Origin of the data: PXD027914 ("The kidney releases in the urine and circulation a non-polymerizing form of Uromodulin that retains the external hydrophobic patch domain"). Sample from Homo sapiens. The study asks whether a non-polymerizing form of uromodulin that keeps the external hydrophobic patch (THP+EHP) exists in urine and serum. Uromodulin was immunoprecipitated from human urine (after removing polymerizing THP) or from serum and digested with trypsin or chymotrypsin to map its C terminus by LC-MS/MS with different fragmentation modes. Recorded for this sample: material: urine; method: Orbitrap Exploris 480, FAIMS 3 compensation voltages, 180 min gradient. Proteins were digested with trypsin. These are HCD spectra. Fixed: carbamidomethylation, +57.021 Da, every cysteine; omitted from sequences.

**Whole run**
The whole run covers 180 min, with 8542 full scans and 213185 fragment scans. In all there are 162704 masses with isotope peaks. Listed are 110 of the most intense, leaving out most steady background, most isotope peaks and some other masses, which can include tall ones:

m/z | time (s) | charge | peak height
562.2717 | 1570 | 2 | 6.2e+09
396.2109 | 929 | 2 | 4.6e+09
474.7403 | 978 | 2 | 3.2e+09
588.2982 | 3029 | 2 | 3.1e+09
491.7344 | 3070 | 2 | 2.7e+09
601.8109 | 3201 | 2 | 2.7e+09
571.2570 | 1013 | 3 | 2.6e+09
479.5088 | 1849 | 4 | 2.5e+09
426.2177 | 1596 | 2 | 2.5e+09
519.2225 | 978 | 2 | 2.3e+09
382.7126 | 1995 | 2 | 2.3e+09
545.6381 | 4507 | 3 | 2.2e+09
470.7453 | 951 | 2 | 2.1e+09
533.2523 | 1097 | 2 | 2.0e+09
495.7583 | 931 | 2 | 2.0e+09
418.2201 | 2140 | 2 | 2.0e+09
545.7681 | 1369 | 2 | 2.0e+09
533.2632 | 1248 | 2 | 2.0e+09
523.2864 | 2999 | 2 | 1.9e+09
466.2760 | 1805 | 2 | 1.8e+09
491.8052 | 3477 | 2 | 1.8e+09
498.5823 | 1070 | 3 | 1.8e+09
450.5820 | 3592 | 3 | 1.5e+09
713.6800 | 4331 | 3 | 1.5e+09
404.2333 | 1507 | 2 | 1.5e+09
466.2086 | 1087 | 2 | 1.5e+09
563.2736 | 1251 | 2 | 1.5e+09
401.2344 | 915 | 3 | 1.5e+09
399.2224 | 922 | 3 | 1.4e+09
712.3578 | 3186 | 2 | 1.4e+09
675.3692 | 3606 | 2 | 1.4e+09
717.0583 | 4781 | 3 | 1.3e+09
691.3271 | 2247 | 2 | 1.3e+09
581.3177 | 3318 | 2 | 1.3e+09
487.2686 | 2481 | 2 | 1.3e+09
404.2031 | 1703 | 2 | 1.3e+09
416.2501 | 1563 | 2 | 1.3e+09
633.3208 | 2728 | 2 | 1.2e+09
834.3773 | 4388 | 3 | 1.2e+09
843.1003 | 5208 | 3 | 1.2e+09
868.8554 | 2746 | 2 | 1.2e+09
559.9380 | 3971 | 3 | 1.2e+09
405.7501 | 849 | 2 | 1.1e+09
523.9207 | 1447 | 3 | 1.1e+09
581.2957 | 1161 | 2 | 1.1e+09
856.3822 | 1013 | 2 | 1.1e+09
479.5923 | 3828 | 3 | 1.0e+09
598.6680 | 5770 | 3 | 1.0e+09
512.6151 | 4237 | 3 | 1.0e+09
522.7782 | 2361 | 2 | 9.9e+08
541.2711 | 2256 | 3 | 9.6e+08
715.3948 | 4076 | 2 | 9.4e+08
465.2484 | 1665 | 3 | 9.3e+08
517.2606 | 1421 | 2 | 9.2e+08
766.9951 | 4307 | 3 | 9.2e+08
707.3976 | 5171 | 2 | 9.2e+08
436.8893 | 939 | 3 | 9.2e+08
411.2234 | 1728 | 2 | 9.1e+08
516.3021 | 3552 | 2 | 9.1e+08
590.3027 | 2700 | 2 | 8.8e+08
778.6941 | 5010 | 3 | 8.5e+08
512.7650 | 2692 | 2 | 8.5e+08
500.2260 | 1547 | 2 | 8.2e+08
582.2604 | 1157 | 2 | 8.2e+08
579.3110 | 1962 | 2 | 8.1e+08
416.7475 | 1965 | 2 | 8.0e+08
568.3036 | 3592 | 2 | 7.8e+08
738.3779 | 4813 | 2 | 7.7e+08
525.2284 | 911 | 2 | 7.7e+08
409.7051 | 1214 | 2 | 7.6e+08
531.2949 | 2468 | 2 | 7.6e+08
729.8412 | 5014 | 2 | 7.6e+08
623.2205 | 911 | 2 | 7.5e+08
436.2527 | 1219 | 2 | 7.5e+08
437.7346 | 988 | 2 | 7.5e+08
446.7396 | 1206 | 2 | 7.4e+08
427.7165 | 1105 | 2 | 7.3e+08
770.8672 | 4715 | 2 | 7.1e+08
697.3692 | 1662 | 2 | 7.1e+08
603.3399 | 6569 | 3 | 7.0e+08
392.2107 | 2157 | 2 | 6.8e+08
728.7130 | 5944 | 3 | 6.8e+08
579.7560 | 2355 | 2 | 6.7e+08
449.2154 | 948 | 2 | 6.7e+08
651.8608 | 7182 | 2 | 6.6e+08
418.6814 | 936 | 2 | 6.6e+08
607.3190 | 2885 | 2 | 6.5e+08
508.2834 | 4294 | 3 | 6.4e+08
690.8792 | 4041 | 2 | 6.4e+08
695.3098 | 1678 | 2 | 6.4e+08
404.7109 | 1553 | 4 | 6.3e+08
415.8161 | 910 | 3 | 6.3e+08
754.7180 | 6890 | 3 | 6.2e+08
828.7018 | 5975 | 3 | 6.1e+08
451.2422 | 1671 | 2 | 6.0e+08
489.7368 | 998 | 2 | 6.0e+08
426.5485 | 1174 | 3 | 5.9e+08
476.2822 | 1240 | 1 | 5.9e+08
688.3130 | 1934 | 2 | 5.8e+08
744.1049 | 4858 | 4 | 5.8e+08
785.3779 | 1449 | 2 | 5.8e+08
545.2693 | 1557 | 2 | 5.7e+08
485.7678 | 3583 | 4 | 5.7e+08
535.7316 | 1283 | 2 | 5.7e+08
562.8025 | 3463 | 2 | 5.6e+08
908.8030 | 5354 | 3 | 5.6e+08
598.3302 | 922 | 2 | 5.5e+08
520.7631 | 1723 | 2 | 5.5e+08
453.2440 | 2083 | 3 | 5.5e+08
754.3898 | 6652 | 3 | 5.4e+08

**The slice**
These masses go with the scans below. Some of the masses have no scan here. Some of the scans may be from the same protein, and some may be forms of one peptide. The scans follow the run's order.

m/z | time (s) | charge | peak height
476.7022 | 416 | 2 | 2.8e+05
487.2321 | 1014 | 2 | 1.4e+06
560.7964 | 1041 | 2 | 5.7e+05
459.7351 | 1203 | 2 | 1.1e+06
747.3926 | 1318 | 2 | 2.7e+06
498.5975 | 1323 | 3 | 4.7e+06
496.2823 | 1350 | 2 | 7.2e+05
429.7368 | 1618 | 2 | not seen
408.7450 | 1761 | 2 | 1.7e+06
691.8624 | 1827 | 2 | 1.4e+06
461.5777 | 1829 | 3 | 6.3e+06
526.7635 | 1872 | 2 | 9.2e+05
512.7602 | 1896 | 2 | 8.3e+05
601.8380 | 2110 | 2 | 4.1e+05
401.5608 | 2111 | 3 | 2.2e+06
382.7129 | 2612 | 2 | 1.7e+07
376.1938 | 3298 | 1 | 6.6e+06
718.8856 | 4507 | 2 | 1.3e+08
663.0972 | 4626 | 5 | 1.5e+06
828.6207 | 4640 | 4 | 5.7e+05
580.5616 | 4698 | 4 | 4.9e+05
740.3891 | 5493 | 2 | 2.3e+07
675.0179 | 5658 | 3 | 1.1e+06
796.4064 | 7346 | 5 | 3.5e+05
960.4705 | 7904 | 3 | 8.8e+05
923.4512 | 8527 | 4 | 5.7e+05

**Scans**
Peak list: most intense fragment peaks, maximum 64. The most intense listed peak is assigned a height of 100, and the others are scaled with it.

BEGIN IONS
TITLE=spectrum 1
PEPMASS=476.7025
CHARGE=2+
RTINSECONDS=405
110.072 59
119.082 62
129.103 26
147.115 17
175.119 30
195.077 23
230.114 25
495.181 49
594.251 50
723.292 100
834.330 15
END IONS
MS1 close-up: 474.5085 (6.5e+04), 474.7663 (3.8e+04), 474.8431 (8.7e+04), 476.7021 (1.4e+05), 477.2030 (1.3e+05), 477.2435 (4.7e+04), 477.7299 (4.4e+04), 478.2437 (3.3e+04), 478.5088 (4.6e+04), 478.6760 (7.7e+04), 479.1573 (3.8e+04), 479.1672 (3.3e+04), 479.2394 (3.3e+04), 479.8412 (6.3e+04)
Sequences that fit:
#1 TQEVCCR (prob. 99%)
Ion assignments: 175.119 is y1, 230.114 is b2, 495.181 is y3, 594.251 is y4, 723.292 is y5, 834.330 is y6-NH3

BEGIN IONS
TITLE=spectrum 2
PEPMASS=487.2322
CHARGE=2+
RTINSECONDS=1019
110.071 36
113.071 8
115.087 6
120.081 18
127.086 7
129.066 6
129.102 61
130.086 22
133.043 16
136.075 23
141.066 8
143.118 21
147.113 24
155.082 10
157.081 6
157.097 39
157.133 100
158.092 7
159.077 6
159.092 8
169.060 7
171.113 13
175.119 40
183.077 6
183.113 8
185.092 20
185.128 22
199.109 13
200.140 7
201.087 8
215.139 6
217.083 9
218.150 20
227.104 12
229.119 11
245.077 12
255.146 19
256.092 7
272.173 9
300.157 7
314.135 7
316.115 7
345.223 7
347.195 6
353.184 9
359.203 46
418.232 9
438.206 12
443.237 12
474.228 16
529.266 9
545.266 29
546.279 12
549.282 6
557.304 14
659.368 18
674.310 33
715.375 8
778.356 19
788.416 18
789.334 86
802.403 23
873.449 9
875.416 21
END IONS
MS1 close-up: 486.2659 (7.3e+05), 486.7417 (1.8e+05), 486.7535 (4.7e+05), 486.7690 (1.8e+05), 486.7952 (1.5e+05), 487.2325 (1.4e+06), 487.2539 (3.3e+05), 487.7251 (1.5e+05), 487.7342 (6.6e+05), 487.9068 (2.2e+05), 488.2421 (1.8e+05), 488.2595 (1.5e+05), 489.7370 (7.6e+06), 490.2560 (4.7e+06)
Sequences that fit:
#1 ALDEADSPR (prob. 99%)
Ion assignments: 157.133 is a2, 158.092 is y1-NH3, 175.119 is y1, 185.128 is b2, 255.146 is y2-NH3, 272.173 is y2, 300.157 is b3, 316.115 is internal DEA, 359.203 is y3, 474.228 is y4, 545.266 is y5, 674.310 is y6, 789.334 is y7
Likely also present: SPELQAEAK/2 at m/z 486.75, with 147.113 is y1, 185.092 is b2, 218.150 is y2, 314.135 is b3, 418.232 is y4, 659.368 is y6, 788.416 is y7

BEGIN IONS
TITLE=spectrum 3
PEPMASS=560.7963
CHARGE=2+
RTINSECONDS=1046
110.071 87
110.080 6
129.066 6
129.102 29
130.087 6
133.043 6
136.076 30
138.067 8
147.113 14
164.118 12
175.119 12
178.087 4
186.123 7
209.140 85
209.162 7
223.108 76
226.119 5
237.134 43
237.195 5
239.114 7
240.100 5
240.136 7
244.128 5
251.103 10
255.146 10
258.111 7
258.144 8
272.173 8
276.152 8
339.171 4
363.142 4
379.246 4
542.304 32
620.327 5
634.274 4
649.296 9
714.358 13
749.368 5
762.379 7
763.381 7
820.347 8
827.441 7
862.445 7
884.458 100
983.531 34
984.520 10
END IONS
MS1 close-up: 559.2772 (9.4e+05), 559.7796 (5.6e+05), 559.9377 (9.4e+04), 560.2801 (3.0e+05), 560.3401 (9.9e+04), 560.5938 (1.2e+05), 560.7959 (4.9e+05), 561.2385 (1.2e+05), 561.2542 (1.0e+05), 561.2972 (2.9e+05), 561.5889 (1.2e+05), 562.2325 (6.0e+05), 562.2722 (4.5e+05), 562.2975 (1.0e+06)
Sequences that fit:
#1 HVGLGDAAQPR (prob. 99%)
Ion assignments: 110.071 is imm H, 175.119 is y1, 209.140 is a2, 226.119 is internal QP, 237.134 is b2, 255.146 is y2-NH3, 258.111 is internal DAA, 272.173 is y2, 542.304 is y5, 714.358 is y7, 827.441 is y8, 884.458 is y9, 983.531 is y10

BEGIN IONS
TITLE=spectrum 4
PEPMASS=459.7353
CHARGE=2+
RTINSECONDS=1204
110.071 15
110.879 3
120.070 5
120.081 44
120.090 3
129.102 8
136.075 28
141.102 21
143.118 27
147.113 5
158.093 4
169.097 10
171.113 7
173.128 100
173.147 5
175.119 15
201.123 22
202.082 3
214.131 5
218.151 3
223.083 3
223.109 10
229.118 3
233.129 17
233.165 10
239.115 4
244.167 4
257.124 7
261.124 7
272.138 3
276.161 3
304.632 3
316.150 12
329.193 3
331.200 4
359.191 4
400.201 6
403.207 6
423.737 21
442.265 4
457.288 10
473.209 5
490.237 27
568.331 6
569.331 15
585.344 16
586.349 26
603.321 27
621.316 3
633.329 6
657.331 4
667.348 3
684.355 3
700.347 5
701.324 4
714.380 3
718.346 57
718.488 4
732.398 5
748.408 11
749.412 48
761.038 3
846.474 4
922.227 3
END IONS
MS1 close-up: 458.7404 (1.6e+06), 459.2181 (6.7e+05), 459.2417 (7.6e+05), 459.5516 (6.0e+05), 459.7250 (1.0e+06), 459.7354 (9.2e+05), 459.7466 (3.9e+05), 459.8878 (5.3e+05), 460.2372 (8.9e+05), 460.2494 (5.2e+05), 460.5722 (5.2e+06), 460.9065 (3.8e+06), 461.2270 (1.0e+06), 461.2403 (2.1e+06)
Sequences that fit:
#1 SLDLSNNR (prob. 98%)
Ion assignments: 158.093 is y1-NH3, 173.128 is a2, 175.119 is y1, 201.123 is b2, 272.138 is y2-NH3, 316.150 is b3, 403.207 is y3, 473.209 is y4-NH3, 490.237 is y4, 603.321 is y5, 701.324 is y6-NH3, 718.346 is y6

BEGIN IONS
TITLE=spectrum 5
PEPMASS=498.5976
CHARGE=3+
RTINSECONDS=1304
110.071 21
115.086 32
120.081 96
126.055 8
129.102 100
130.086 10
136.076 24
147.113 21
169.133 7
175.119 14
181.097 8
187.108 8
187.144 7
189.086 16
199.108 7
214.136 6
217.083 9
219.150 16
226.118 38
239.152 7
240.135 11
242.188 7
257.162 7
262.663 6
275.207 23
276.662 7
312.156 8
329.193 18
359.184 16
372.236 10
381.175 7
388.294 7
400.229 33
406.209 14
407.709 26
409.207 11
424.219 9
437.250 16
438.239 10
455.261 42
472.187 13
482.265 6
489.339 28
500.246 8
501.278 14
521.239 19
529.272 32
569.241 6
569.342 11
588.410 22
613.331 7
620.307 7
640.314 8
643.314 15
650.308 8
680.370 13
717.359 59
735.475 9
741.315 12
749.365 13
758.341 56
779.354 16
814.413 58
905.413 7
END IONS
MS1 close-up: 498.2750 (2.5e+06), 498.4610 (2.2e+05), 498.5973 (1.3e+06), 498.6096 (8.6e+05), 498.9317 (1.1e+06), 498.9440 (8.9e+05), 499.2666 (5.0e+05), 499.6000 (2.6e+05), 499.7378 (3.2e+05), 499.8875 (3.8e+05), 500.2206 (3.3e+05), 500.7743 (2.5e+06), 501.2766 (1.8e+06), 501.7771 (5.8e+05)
Sequences that fit:
#1 KQPTPQPPVDCVK (prob. 99%)
Ion assignments: 120.081 is b2-H2O²⁺, 129.102 is y1-H2O, 130.086 is y1-NH3, 147.113 is y1, 239.152 is b2-H2O, 240.135 is b2-NH3, 257.162 is b2, 276.662 is b5²⁺, 312.156 is internal PVD, 359.184 is y6²⁺, 406.209 is y3, 407.709 is y7²⁺, 409.207 is internal PPVD, 424.219 is internal QPTP, 437.250 is b4-H2O, 438.239 is b4-NH3, 455.261 is b4, 472.187 is internal PVDC, 521.239 is y4, 569.241 is internal PPVDC, 620.307 is y5, 680.370 is b6, 717.359 is y6, 814.413 is y7

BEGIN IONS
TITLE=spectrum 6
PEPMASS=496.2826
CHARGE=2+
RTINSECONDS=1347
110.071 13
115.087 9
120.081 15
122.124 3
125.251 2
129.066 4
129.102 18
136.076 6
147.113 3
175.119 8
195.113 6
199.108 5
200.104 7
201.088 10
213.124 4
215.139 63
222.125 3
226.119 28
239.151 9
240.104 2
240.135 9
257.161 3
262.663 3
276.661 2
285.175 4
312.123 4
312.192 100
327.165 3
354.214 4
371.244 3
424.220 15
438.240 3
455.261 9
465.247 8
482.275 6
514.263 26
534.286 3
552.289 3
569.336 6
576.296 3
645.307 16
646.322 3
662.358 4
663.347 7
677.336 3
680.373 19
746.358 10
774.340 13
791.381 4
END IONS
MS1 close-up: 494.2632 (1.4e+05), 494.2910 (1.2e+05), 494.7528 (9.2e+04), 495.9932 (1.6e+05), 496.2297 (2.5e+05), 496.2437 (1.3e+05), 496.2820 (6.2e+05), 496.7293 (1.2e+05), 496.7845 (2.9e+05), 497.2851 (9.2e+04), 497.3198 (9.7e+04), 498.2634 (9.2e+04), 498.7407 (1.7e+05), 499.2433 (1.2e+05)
Compared with scan 5, the neutral mass is about 502.22 Da lighter. The peaks in common include scan 5's b2, b4, b5²⁺ and b6. Moved by the same mass: scan 5's y6 to 215.139 (y2 here), y7 to 312.192 (y3 here).
Sequences that fit:
#1 KQPTPQPPV (prob. 99%)
Ion assignments: 195.113 is internal PP, 199.108 is internal PT, 215.139 is y2, 226.119 is internal QP, 239.151 is b2-H2O, 240.135 is b2-NH3, 257.161 is b2, 276.661 is b5²⁺, 312.192 is y3, 327.165 is internal QPT, 354.214 is b3, 424.220 is internal QPTP, 455.261 is b4, 662.358 is b6-H2O, 663.347 is b6-NH3, 680.373 is b6

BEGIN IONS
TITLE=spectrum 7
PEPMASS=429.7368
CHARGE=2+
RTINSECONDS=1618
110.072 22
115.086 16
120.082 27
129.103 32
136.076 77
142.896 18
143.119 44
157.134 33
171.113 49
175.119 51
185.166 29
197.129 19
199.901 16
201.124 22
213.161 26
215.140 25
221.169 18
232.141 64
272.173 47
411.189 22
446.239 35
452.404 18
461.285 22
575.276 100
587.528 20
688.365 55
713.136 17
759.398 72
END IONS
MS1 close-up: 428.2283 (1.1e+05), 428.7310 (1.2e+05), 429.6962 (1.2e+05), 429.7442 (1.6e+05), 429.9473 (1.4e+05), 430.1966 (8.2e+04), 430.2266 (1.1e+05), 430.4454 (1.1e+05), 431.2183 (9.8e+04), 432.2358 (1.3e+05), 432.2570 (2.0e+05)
Sequences that fit:
#1 VAIEVDGR (prob. 99%)
Ion assignments: 143.119 is a2, 171.113 is b2, 175.119 is y1, 232.141 is y2, 446.239 is y4, 575.276 is y5, 688.365 is y6, 759.398 is y7

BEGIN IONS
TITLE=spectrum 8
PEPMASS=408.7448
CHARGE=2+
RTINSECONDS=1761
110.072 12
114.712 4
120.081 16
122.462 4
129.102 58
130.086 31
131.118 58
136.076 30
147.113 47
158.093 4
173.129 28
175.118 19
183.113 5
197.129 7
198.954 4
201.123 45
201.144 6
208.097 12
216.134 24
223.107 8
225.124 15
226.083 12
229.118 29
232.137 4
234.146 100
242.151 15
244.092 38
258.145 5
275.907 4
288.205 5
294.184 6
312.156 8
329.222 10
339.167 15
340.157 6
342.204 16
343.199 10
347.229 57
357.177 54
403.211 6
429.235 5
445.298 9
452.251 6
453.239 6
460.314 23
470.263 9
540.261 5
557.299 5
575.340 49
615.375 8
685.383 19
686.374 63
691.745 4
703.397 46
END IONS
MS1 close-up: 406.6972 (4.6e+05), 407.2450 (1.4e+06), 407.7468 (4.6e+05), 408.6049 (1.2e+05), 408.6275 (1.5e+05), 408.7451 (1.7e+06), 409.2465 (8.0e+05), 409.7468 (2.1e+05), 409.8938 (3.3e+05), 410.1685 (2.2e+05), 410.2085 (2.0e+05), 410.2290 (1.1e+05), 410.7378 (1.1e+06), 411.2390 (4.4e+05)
Sequences that fit:
#1 LQDIISK (prob. 95%)
Ion assignments: 129.102 is y1-H2O, 130.086 is y1-NH3, 147.113 is y1, 173.129 is internal IS-CO, 183.113 is internal IS-H2O, 201.123 is internal IS, 216.134 is y2-H2O, 225.124 is b2-NH3, 229.118 is internal DI, 234.146 is y2, 242.151 is b2, 244.092 is internal QD, 329.222 is y3-H2O, 339.167 is b3-H2O, 342.204 is internal DII, 343.199 is y6-H2O²⁺, 347.229 is y3, 357.177 is b3, 429.235 is internal DIIS, 452.251 is b4-H2O, 453.239 is b4-NH3, 460.314 is y4, 470.263 is b4, 575.340 is y5, 685.383 is y6-H2O, 686.374 is y6-NH3, 703.397 is y6

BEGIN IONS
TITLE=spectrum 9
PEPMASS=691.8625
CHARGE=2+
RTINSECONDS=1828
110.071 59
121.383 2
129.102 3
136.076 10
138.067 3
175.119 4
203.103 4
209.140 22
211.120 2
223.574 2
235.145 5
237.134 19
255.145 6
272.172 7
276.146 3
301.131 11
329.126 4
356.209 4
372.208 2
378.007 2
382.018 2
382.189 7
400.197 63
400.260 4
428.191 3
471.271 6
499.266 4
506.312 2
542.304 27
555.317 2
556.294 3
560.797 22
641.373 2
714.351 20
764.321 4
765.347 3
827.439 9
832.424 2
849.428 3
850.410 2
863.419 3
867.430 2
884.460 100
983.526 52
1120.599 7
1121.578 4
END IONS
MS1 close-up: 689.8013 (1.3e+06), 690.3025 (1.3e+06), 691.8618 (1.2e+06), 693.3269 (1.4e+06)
Compared with scan 3, this peptide measures about 262.13 Da heavier. Recurring here: scan 3's y1, y2, y5, y7, y8, y9 and y10. Shifted by that mass: scan 3's b2 to 499.266 (b4 here).
Sequences that fit:
#1 VYHVGLGDAAQPR (prob. 99%)
Ion assignments: 110.071 is imm H, 136.076 is imm Y, 175.119 is y1, 209.140 is internal HV-CO, 235.145 is a2, 237.134 is internal HV, 255.145 is y2-NH3, 272.172 is y2, 301.131 is internal YH, 372.208 is a3, 382.189 is b3-H2O, 400.197 is b3, 471.271 is y4, 499.266 is b4, 542.304 is y5, 556.294 is b5, 560.797 is y11²⁺, 714.351 is y7, 827.439 is y8, 867.430 is y9-NH3, 884.460 is y9, 983.526 is y10, 1120.599 is y11

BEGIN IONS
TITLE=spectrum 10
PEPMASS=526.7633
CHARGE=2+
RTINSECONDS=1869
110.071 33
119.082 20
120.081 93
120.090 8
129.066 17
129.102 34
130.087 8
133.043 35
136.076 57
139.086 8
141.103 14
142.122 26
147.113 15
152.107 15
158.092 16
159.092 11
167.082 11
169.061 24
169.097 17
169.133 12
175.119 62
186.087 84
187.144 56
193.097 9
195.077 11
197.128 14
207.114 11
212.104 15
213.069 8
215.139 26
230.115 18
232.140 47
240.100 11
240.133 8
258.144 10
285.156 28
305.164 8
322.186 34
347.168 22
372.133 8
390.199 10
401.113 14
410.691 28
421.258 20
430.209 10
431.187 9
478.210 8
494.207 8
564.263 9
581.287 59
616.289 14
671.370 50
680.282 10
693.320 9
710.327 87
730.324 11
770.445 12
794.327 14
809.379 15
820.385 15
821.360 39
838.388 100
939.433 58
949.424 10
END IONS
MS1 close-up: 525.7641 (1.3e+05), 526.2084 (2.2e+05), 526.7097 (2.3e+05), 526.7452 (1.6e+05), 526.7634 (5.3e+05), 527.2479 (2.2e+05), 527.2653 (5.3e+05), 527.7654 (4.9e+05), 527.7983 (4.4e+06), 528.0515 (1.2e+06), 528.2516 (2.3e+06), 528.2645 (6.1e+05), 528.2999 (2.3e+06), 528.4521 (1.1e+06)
Sequences that fit:
#1 LTQECVFR (prob. 99%)
Ion assignments: 120.081 is imm F, 133.043 is imm C(cam), 158.092 is y1-NH3, 175.119 is y1, 187.144 is a2, 197.128 is b2-H2O, 212.104 is internal TQ-H2O, 215.139 is b2, 230.115 is internal TQ, 305.164 is y2-NH3, 322.186 is y2, 410.691 is y6-H2O²⁺, 421.258 is y3, 564.263 is y4-NH3, 581.287 is y4, 710.327 is y5, 820.385 is y6-H2O, 821.360 is y6-NH3, 838.388 is y6, 939.433 is y7

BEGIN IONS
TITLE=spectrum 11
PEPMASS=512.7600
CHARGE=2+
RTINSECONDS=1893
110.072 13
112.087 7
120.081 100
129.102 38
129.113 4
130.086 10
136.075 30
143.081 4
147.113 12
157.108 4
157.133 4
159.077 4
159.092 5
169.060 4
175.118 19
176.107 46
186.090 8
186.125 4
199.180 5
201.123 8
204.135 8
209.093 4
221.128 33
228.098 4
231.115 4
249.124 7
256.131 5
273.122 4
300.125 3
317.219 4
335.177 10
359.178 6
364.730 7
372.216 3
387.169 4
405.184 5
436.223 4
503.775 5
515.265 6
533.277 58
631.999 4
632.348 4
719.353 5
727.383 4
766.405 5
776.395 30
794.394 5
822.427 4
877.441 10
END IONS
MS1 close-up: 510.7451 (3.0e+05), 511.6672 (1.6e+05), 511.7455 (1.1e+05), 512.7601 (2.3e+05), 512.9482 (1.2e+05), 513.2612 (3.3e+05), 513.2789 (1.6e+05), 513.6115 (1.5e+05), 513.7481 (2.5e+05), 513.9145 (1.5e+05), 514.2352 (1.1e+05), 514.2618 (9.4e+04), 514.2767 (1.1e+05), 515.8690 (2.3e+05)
Sequences that fit:
#1 FTGSVPTGMK (prob. 98%)
Ion assignments: 120.081 is imm F, 129.102 is y1-H2O, 130.086 is y1-NH3, 147.113 is y1, 159.077 is internal TG, 221.128 is a2, 231.115 is b2-H2O, 249.124 is b2, 256.131 is internal PTG, 335.177 is y3, 387.169 is internal PTGM, 436.223 is y4, 515.265 is y5-H2O, 533.277 is y5, 632.348 is y6, 776.395 is y8, 877.441 is y9

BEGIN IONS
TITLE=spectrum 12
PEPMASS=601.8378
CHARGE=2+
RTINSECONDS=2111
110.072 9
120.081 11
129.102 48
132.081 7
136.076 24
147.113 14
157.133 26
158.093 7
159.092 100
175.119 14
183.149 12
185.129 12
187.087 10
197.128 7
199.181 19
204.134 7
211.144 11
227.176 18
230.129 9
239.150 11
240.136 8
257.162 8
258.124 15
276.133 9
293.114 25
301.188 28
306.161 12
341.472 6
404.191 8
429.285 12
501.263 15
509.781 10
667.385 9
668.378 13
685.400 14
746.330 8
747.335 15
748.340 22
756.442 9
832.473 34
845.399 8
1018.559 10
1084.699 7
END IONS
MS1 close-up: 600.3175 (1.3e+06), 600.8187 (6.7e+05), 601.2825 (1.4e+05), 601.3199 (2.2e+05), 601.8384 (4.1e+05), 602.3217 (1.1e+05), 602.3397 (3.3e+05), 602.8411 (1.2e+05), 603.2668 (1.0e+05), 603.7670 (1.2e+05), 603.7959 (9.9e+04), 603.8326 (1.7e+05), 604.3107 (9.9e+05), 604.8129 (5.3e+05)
Sequences that fit:
#1 LAWFQQKPGK (prob. 99%)
Ion assignments: 120.081 is imm F, 129.102 is y1-H2O, 147.113 is y1, 157.133 is a2, 159.092 is imm W, 185.129 is b2, 204.134 is y2, 230.129 is internal AW-CO, 257.162 is internal QK, 258.124 is internal AW, 276.133 is internal FQ, 301.188 is y3, 404.191 is internal FQQ, 429.285 is y4, 501.263 is y8-NH3²⁺, 509.781 is y8²⁺, 668.378 is y6-NH3, 685.400 is y6, 832.473 is y7, 1018.559 is y8

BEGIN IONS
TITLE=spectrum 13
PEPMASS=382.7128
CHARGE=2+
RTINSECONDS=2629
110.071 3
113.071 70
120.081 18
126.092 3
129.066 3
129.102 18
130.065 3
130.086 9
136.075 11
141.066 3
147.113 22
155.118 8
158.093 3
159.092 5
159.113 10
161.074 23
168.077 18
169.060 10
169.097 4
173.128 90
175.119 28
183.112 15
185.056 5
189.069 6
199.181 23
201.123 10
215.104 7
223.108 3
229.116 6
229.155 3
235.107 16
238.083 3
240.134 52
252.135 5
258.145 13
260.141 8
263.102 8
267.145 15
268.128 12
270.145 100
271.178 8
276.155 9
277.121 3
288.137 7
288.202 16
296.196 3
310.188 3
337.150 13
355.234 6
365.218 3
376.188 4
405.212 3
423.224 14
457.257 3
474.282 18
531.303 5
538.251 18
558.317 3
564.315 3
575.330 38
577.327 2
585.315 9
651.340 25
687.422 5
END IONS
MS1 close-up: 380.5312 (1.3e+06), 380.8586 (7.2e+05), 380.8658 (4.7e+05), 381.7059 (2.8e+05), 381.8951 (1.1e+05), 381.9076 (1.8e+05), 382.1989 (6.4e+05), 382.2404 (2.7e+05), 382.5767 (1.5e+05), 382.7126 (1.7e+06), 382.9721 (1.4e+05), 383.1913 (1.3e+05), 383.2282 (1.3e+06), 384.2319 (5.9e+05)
Sequences that fit:
#1 LLDFGSL (prob. 80%)
Ion assignments: 120.081 is imm F, 199.181 is a2, 201.123 is y2-H2O, 258.145 is y3-H2O, 276.155 is y3, 405.212 is y4-H2O, 423.224 is y4, 538.251 is y5, 651.340 is y6

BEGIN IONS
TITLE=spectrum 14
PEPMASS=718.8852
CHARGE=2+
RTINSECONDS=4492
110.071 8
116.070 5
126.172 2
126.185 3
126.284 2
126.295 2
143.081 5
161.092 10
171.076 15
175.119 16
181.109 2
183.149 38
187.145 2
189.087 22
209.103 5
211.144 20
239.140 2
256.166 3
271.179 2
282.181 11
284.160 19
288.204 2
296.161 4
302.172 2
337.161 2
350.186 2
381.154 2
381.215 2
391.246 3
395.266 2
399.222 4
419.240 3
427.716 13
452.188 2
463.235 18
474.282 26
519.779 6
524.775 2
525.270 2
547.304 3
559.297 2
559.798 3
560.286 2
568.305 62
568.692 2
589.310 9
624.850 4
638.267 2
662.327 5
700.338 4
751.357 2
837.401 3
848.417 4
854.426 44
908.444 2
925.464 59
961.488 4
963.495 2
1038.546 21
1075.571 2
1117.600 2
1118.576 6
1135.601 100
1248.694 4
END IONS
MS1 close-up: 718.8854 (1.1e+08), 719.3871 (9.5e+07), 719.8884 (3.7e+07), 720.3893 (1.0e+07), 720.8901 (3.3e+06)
Sequences that fit:
#1 TSIPIAKICDYR (prob. 60%)
#2 TSIPIKAICDYR (prob. 15%)
Ion assignments under the best match: 161.092 is a2, 171.076 is b2-H2O, 175.119 is y1, 183.149 is internal IP-CO, 189.087 is b2, 211.144 is internal IP, 282.181 is internal PIA, 284.160 is b3-H2O, 302.172 is b3, 381.215 is b4-H2O, 395.266 is internal IPIA, 399.222 is b4, 427.716 is y6²⁺, 463.235 is y7²⁺, 519.779 is y8²⁺, 559.297 is y9-H2O²⁺, 559.798 is y9-NH3²⁺, 568.305 is y9²⁺, 624.850 is y10²⁺, 837.401 is y6-NH3, 854.426 is y6, 908.444 is y7-NH3, 925.464 is y7, 1038.546 is y8, 1117.600 is y9-H2O, 1118.576 is y9-NH3, 1135.601 is y9, 1248.694 is y10

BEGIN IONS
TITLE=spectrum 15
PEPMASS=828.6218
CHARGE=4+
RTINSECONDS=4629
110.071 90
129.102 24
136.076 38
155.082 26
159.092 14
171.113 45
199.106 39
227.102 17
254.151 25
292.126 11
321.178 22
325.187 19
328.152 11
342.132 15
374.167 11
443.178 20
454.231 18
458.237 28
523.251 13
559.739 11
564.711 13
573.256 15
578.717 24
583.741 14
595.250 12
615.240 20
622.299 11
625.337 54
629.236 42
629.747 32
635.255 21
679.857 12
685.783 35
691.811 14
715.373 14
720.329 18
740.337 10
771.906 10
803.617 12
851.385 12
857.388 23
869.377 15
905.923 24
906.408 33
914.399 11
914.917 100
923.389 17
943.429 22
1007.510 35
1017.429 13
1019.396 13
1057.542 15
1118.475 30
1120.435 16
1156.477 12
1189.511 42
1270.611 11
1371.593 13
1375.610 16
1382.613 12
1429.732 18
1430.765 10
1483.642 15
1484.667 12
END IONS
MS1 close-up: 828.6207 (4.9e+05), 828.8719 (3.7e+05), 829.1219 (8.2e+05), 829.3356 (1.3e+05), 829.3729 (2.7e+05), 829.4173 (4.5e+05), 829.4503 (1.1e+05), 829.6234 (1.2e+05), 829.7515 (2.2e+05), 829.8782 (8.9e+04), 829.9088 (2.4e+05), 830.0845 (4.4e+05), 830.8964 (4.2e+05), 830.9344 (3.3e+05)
Sequences that fit:
#1 TPEDTAEDTCHLIPGVAESVATCHFN[Deamidated]HSSK (prob. 98%)
Ion assignments: 110.071 is imm H, 129.102 is y1-H2O, 155.082 is internal PG, 171.113 is a2, 199.106 is b2, 227.102 is internal PE, 254.151 is internal PGV, 321.178 is y3, 325.187 is internal PGVA, 328.152 is b3, 342.132 is internal PED, 443.178 is b4, 454.231 is internal PGVAE, 458.237 is y4, 559.739 is y9²⁺, 573.256 is y5, 595.250 is y10²⁺, 629.236 is b11²⁺, 685.783 is b12²⁺, 720.329 is y6, 857.388 is y7, 905.923 is y17-H2O²⁺, 906.408 is y17-NH3²⁺, 914.917 is y17²⁺, 1017.429 is y8, 1118.475 is y9, 1189.511 is y10, 1375.610 is y12, 1483.642 is b13

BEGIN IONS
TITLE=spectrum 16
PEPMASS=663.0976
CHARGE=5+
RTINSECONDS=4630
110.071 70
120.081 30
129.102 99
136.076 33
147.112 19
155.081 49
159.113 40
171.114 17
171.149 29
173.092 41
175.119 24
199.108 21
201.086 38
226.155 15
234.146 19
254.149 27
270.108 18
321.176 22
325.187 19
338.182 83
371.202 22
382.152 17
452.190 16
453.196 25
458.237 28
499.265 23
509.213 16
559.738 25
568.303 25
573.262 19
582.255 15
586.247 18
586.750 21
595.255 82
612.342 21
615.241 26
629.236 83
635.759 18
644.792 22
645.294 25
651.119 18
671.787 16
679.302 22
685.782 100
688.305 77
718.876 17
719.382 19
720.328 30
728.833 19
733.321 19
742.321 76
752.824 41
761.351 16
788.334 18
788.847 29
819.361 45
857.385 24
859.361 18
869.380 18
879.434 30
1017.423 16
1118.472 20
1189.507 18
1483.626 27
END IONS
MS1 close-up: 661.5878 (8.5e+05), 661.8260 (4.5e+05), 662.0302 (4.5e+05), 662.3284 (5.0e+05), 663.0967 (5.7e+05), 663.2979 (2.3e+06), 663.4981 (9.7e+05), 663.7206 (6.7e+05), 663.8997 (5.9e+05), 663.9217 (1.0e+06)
Same neutral mass as scan 15, at another charge and at about the same time. Shared peaks include scan 15's y5, y6, y7, y8, y9, y9²⁺, y10 and y10²⁺.
Sequences that fit:
#1 TPEDTAEDTCHLIPGVAESVATCHFN[Deamidated]HSSK (prob. 98%)
Ion assignments: 110.071 is imm H, 120.081 is imm F, 129.102 is y1-H2O, 147.112 is y1, 155.081 is internal PG, 171.114 is a2, 173.092 is internal TA, 199.108 is b2, 201.086 is internal AE, 234.146 is y2, 254.149 is internal PGV, 321.176 is y3, 325.187 is internal PGVA, 458.237 is y4, 509.213 is y8²⁺, 559.738 is y9²⁺, 573.262 is y5, 586.247 is y10-H2O²⁺, 586.750 is y10-NH3²⁺, 595.255 is y10²⁺, 629.236 is b11²⁺, 644.792 is y11²⁺, 645.294 is y11²⁺ iso1, 679.302 is y12-H2O²⁺, 685.782 is b12²⁺, 688.305 is y12²⁺, 720.328 is y6, 733.321 is b13-H2O²⁺, 742.321 is b13²⁺, 752.824 is y13²⁺, 788.334 is y14²⁺, 819.361 is b15²⁺, 857.385 is y7, 1017.423 is y8, 1118.472 is y9, 1189.507 is y10, 1483.626 is b13

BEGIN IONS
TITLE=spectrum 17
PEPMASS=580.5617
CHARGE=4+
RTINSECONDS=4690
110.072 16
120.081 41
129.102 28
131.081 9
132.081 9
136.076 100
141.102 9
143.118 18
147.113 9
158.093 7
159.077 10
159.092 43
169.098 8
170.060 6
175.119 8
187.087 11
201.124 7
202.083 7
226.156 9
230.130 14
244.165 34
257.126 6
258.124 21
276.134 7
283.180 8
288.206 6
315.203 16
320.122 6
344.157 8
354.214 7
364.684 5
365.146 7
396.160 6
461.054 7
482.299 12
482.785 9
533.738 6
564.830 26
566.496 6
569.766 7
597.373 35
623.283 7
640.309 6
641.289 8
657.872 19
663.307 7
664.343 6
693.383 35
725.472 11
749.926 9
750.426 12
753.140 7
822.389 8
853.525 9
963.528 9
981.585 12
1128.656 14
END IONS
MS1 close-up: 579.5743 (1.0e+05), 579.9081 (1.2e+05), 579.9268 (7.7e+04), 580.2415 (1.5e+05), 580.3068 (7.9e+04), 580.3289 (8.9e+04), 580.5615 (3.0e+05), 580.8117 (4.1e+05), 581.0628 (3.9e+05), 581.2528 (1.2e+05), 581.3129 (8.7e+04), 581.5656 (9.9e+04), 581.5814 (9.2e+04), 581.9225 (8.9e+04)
Sequences that fit:
#1 ASQGISNYLAWFQQKPGKAPK (prob. 99%)
Ion assignments: 120.081 is imm F, 129.102 is y1-H2O, 131.081 is a2, 136.076 is imm Y, 141.102 is internal AP-CO, 147.113 is y1, 159.077 is b2, 159.092 is imm W, 169.098 is internal AP, 201.124 is internal IS, 202.083 is internal SN, 226.156 is y2-H2O, 230.130 is internal AW-CO, 244.165 is y2, 257.126 is internal QQ, 258.124 is internal AW, 276.134 is internal FQ, 315.203 is y3, 344.157 is b4, 354.214 is internal QKP, 365.146 is internal SNY, 482.785 is y9-NH3²⁺, 564.830 is y10²⁺, 597.373 is y6, 640.309 is b7-H2O, 641.289 is b7-NH3, 657.872 is y11²⁺, 693.383 is y12²⁺, 725.472 is y7, 749.926 is y13²⁺, 750.426 is y13²⁺ iso1, 853.525 is y8, 981.585 is y9, 1128.656 is y10

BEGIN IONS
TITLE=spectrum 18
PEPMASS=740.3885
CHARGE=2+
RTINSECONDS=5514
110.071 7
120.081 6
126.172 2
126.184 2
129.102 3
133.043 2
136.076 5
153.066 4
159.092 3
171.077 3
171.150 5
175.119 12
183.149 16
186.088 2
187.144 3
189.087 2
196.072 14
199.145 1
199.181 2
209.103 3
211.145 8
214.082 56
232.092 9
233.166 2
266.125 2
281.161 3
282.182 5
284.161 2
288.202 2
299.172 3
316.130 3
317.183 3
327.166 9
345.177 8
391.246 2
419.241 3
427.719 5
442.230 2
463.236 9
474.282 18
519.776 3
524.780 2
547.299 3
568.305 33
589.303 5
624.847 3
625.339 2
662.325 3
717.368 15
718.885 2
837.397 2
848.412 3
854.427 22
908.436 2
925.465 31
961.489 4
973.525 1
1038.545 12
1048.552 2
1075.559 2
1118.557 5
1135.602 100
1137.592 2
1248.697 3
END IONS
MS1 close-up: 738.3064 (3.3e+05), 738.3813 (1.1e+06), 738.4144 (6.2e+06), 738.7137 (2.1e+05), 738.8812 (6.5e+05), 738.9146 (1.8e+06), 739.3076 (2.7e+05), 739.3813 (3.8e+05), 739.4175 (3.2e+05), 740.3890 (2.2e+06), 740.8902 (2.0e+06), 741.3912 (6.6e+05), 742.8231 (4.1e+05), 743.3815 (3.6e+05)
Sequences that fit:
#1 [Carbamyl]-TSIPIKAICDYR (prob. 20%)
#2 [Carbamyl]-TSIPIAKICDYR (prob. 20%)
Ion assignments under the best match: 133.043 is imm C(cam), 136.076 is imm Y, 175.119 is y1, 183.149 is internal IP-CO, 211.145 is internal IP, 214.082 is b2-H2O, 232.092 is b2, 317.183 is a3, 327.166 is b3-H2O, 345.177 is b3, 442.230 is b4, 463.236 is y7²⁺, 519.776 is y8²⁺, 568.305 is y9²⁺, 624.847 is y10²⁺, 908.436 is y7-NH3, 925.465 is y7, 1038.545 is y8, 1118.557 is y9-NH3, 1135.602 is y9, 1248.697 is y10

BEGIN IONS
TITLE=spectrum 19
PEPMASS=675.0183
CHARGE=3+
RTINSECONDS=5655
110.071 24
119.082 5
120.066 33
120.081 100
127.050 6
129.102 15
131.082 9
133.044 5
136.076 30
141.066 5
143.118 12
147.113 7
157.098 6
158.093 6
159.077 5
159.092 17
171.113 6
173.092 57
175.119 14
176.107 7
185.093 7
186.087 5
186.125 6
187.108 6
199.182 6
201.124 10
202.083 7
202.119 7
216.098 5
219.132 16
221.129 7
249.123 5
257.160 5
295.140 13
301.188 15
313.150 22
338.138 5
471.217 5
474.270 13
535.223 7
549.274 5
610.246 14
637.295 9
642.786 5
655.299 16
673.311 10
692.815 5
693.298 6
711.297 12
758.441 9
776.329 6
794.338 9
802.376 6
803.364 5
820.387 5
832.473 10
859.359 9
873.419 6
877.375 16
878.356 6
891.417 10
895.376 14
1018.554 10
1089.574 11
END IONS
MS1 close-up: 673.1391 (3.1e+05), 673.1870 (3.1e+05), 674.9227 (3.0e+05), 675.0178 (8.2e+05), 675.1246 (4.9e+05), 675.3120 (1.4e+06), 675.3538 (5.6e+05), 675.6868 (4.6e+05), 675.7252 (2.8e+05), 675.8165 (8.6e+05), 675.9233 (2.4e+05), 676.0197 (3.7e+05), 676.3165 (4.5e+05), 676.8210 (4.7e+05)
Against scan 17, the neutral mass is about 296.18 Da lighter. The peaks in common include that scan's b2 and y1. Shifted by that mass: that scan's y6 to 301.188 (y3 here), y10 to 832.473 (y7 here).
Sequences that fit:
#1 ASQGISNYLAWFQQKPGK (prob. 90%)
Ion assignments: 120.081 is imm F, 129.102 is y1-H2O, 131.082 is a2, 136.076 is imm Y, 141.066 is b2-H2O, 147.113 is y1, 159.077 is b2, 159.092 is imm W, 186.125 is y2-H2O, 187.108 is y2-NH3, 301.188 is y3, 803.364 is b8-H2O, 832.473 is y7, 1018.554 is y8, 1089.574 is y9

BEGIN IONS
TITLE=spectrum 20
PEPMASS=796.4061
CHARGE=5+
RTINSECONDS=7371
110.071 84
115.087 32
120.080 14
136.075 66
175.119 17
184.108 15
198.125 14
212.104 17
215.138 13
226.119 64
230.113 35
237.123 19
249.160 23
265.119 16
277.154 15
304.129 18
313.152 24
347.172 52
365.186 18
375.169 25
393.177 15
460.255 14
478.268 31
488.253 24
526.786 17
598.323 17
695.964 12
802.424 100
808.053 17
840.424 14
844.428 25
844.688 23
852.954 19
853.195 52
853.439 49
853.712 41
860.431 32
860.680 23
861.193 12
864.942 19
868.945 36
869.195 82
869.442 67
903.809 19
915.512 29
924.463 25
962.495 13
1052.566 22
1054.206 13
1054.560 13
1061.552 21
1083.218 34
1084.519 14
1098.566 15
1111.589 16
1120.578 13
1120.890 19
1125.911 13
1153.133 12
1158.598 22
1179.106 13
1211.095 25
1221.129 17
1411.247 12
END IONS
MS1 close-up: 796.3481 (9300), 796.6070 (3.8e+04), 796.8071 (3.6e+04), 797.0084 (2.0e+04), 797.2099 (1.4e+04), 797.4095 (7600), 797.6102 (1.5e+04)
Sequences that fit:
#1 AGTYLPQSYLIHEHM[Oxidation]VITDRIENIDHLGFFIYR (prob. 90%)
Ion assignments: 110.071 is imm H, 120.080 is imm F, 136.075 is imm Y, 175.119 is y1, 212.104 is b3-H2O, 230.113 is b3, 313.152 is internal PQS, 375.169 is b4-H2O, 393.177 is b4, 488.253 is b5-H2O, 526.786 is y8²⁺, 598.323 is y14³⁺, 802.424 is y6, 915.512 is y7, 924.463 is y22³⁺, 1052.566 is y8, 1054.206 is y25³⁺, 1061.552 is y17²⁺, 1083.218 is y26³⁺, 1084.519 is b19-H2O²⁺, 1125.911 is y27³⁺

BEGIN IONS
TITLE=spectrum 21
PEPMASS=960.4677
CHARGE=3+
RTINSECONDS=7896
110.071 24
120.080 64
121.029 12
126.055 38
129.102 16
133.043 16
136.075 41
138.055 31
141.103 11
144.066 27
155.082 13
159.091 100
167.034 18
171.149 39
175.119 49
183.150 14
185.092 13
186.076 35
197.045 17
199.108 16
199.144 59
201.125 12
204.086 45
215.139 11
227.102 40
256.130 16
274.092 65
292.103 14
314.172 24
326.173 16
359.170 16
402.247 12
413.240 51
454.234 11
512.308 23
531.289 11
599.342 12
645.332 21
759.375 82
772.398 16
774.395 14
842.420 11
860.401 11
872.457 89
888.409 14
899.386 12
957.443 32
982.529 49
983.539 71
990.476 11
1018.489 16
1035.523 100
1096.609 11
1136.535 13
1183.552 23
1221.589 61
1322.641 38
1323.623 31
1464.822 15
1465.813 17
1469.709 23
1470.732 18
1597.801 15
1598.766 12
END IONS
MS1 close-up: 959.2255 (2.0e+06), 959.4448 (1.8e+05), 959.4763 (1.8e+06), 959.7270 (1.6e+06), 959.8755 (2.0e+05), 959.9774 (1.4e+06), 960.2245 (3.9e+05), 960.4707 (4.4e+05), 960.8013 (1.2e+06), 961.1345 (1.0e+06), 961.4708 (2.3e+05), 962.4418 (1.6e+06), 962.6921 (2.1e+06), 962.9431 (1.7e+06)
Sequences that fit:
#1 VVVDVSQDDPEVQFTWYINNEQVR (prob. 99%)
Ion assignments: 120.080 is imm F, 136.075 is imm Y, 159.091 is imm W, 171.149 is a2, 175.119 is y1, 199.108 is internal PE-CO, 199.144 is b2, 227.102 is internal PE, 314.172 is internal VVD, 326.173 is internal PEV, 402.247 is y3, 413.240 is b4, 512.308 is b5, 531.289 is y4, 599.342 is b6, 645.332 is y5, 759.375 is y6, 842.420 is b8, 872.457 is y7, 957.443 is b9, 1018.489 is y8-NH3, 1035.523 is y8, 1183.552 is b11, 1221.589 is y9, 1322.641 is y10, 1469.709 is y11, 1597.801 is y12

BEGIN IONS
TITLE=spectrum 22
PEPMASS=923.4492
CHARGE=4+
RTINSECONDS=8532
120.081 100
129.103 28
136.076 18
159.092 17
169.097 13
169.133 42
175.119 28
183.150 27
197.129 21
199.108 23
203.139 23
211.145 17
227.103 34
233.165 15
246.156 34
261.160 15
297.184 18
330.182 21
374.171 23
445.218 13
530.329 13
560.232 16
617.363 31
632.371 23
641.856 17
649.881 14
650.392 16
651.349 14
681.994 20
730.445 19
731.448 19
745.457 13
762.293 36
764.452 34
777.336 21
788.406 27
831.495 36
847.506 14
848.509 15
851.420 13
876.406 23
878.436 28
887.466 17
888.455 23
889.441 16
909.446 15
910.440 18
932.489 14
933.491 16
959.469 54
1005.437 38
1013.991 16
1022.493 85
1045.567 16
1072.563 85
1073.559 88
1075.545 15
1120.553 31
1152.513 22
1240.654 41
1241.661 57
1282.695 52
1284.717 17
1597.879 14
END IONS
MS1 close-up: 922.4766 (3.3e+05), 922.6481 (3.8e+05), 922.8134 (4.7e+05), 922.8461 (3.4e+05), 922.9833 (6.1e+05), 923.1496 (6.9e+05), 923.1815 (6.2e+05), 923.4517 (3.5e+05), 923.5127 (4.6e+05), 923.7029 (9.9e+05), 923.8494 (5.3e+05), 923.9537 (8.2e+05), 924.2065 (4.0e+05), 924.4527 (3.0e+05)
Sequences that fit:
#1 IFEEEEVEFISVPVPEFADSDPANIVHDFNKK (prob. 90%)
Ion assignments: 120.081 is imm F, 129.103 is y1-H2O, 233.165 is a2, 261.160 is b2, 374.171 is internal PEF, 560.232 is internal PEFAD, 641.856 is y11²⁺, 651.349 is y5, 681.994 is y18³⁺, 777.336 is b6, 788.406 is y6, 876.406 is b7, 887.466 is y7, 909.446 is y16²⁺, 1005.437 is b8, 1013.991 is y18-NH3²⁺, 1022.493 is y18²⁺, 1120.553 is y20²⁺, 1152.513 is b9, 1282.695 is y11

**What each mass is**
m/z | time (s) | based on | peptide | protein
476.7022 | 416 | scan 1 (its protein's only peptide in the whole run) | TQEVCCR | LTBP4 (rests on one peptide)
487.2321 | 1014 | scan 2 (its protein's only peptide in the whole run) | ALDEADSPR | PCDHA2 (or a close relative) (rests on one peptide)
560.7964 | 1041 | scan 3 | HVGLGDAAQPR | SULF2
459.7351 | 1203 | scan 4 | SLDLSNNR | TLR2
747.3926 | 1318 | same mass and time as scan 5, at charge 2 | KQPTPQPPVDCVK | LORICRIN
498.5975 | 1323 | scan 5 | KQPTPQPPVDCVK | LORICRIN
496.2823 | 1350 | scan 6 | KQPTPQPPV | LORICRIN
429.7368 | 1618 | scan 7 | VAIEVDGR | SULF2
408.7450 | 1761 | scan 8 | LQDIISK | DST (or a close relative)
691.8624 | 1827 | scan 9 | VYHVGLGDAAQPR | SULF2
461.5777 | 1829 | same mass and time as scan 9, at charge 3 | VYHVGLGDAAQPR | SULF2
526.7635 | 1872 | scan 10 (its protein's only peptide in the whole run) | LTQECVFR | FGF9 (rests on one peptide)
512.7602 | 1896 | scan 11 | FTGSVPTGMK | ALDH9A1
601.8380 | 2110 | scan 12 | LAWFQQKPGK | IGKV1-16 (or a close relative)
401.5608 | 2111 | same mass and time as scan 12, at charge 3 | LAWFQQKPGK | IGKV1-16 (or a close relative)
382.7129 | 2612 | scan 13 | LLDFGSL (uncertain) | RPS17, if the peptide is right
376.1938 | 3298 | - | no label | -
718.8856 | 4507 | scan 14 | TSIPIAKICDYR (uncertain) | -
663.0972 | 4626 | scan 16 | TPEDTAEDTCHLIPGVAESVATCHFN[Deamidated]HSSK | LPL
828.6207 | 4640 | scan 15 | TPEDTAEDTCHLIPGVAESVATCHFN[Deamidated]HSSK | LPL
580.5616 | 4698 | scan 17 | ASQGISNYLAWFQQKPGKAPK | IGKV1-16
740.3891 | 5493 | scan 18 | [Carbamyl]-TSIPIKAICDYR (only a guess) | DST, if the peptide is right
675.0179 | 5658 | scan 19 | ASQGISNYLAWFQQKPGK | IGKV1-16
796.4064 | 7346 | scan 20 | AGTYLPQSYLIHEHM[Oxidation]VITDRIENIDHLGFFIYR | ITM2B
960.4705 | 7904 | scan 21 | VVVDVSQDDPEVQFTWYINNEQVR | -
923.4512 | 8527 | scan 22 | IFEEEEVEFISVPVPEFADSDPANIVHDFNKK | ITM2B

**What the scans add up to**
- Scans 3, 7 and 9: 3 peptides of Extracellular sulfatase Sulf-2 (SULF2, Q8IWU5). These scans cover residues 540-560 of its 870 residues.
- Scans 5 and 6: 2 peptides of Loricrin (LORICRIN, P23490). These scans cover residues 6-18 of its 312 residues.
- Scans 12, 17 and 19: 3 peptides of Immunoglobulin kappa variable 1-16 (IGKV1-16, P04430). These scans cover residues 47-67 of its 117 residues. 1 of the peptides could also come from a close relative.
- Scans 20 and 22: 2 peptides of Integral membrane protein 2B (ITM2B, Q9Y287). These scans cover residues 121-152 and 189-221 of its 266 residues.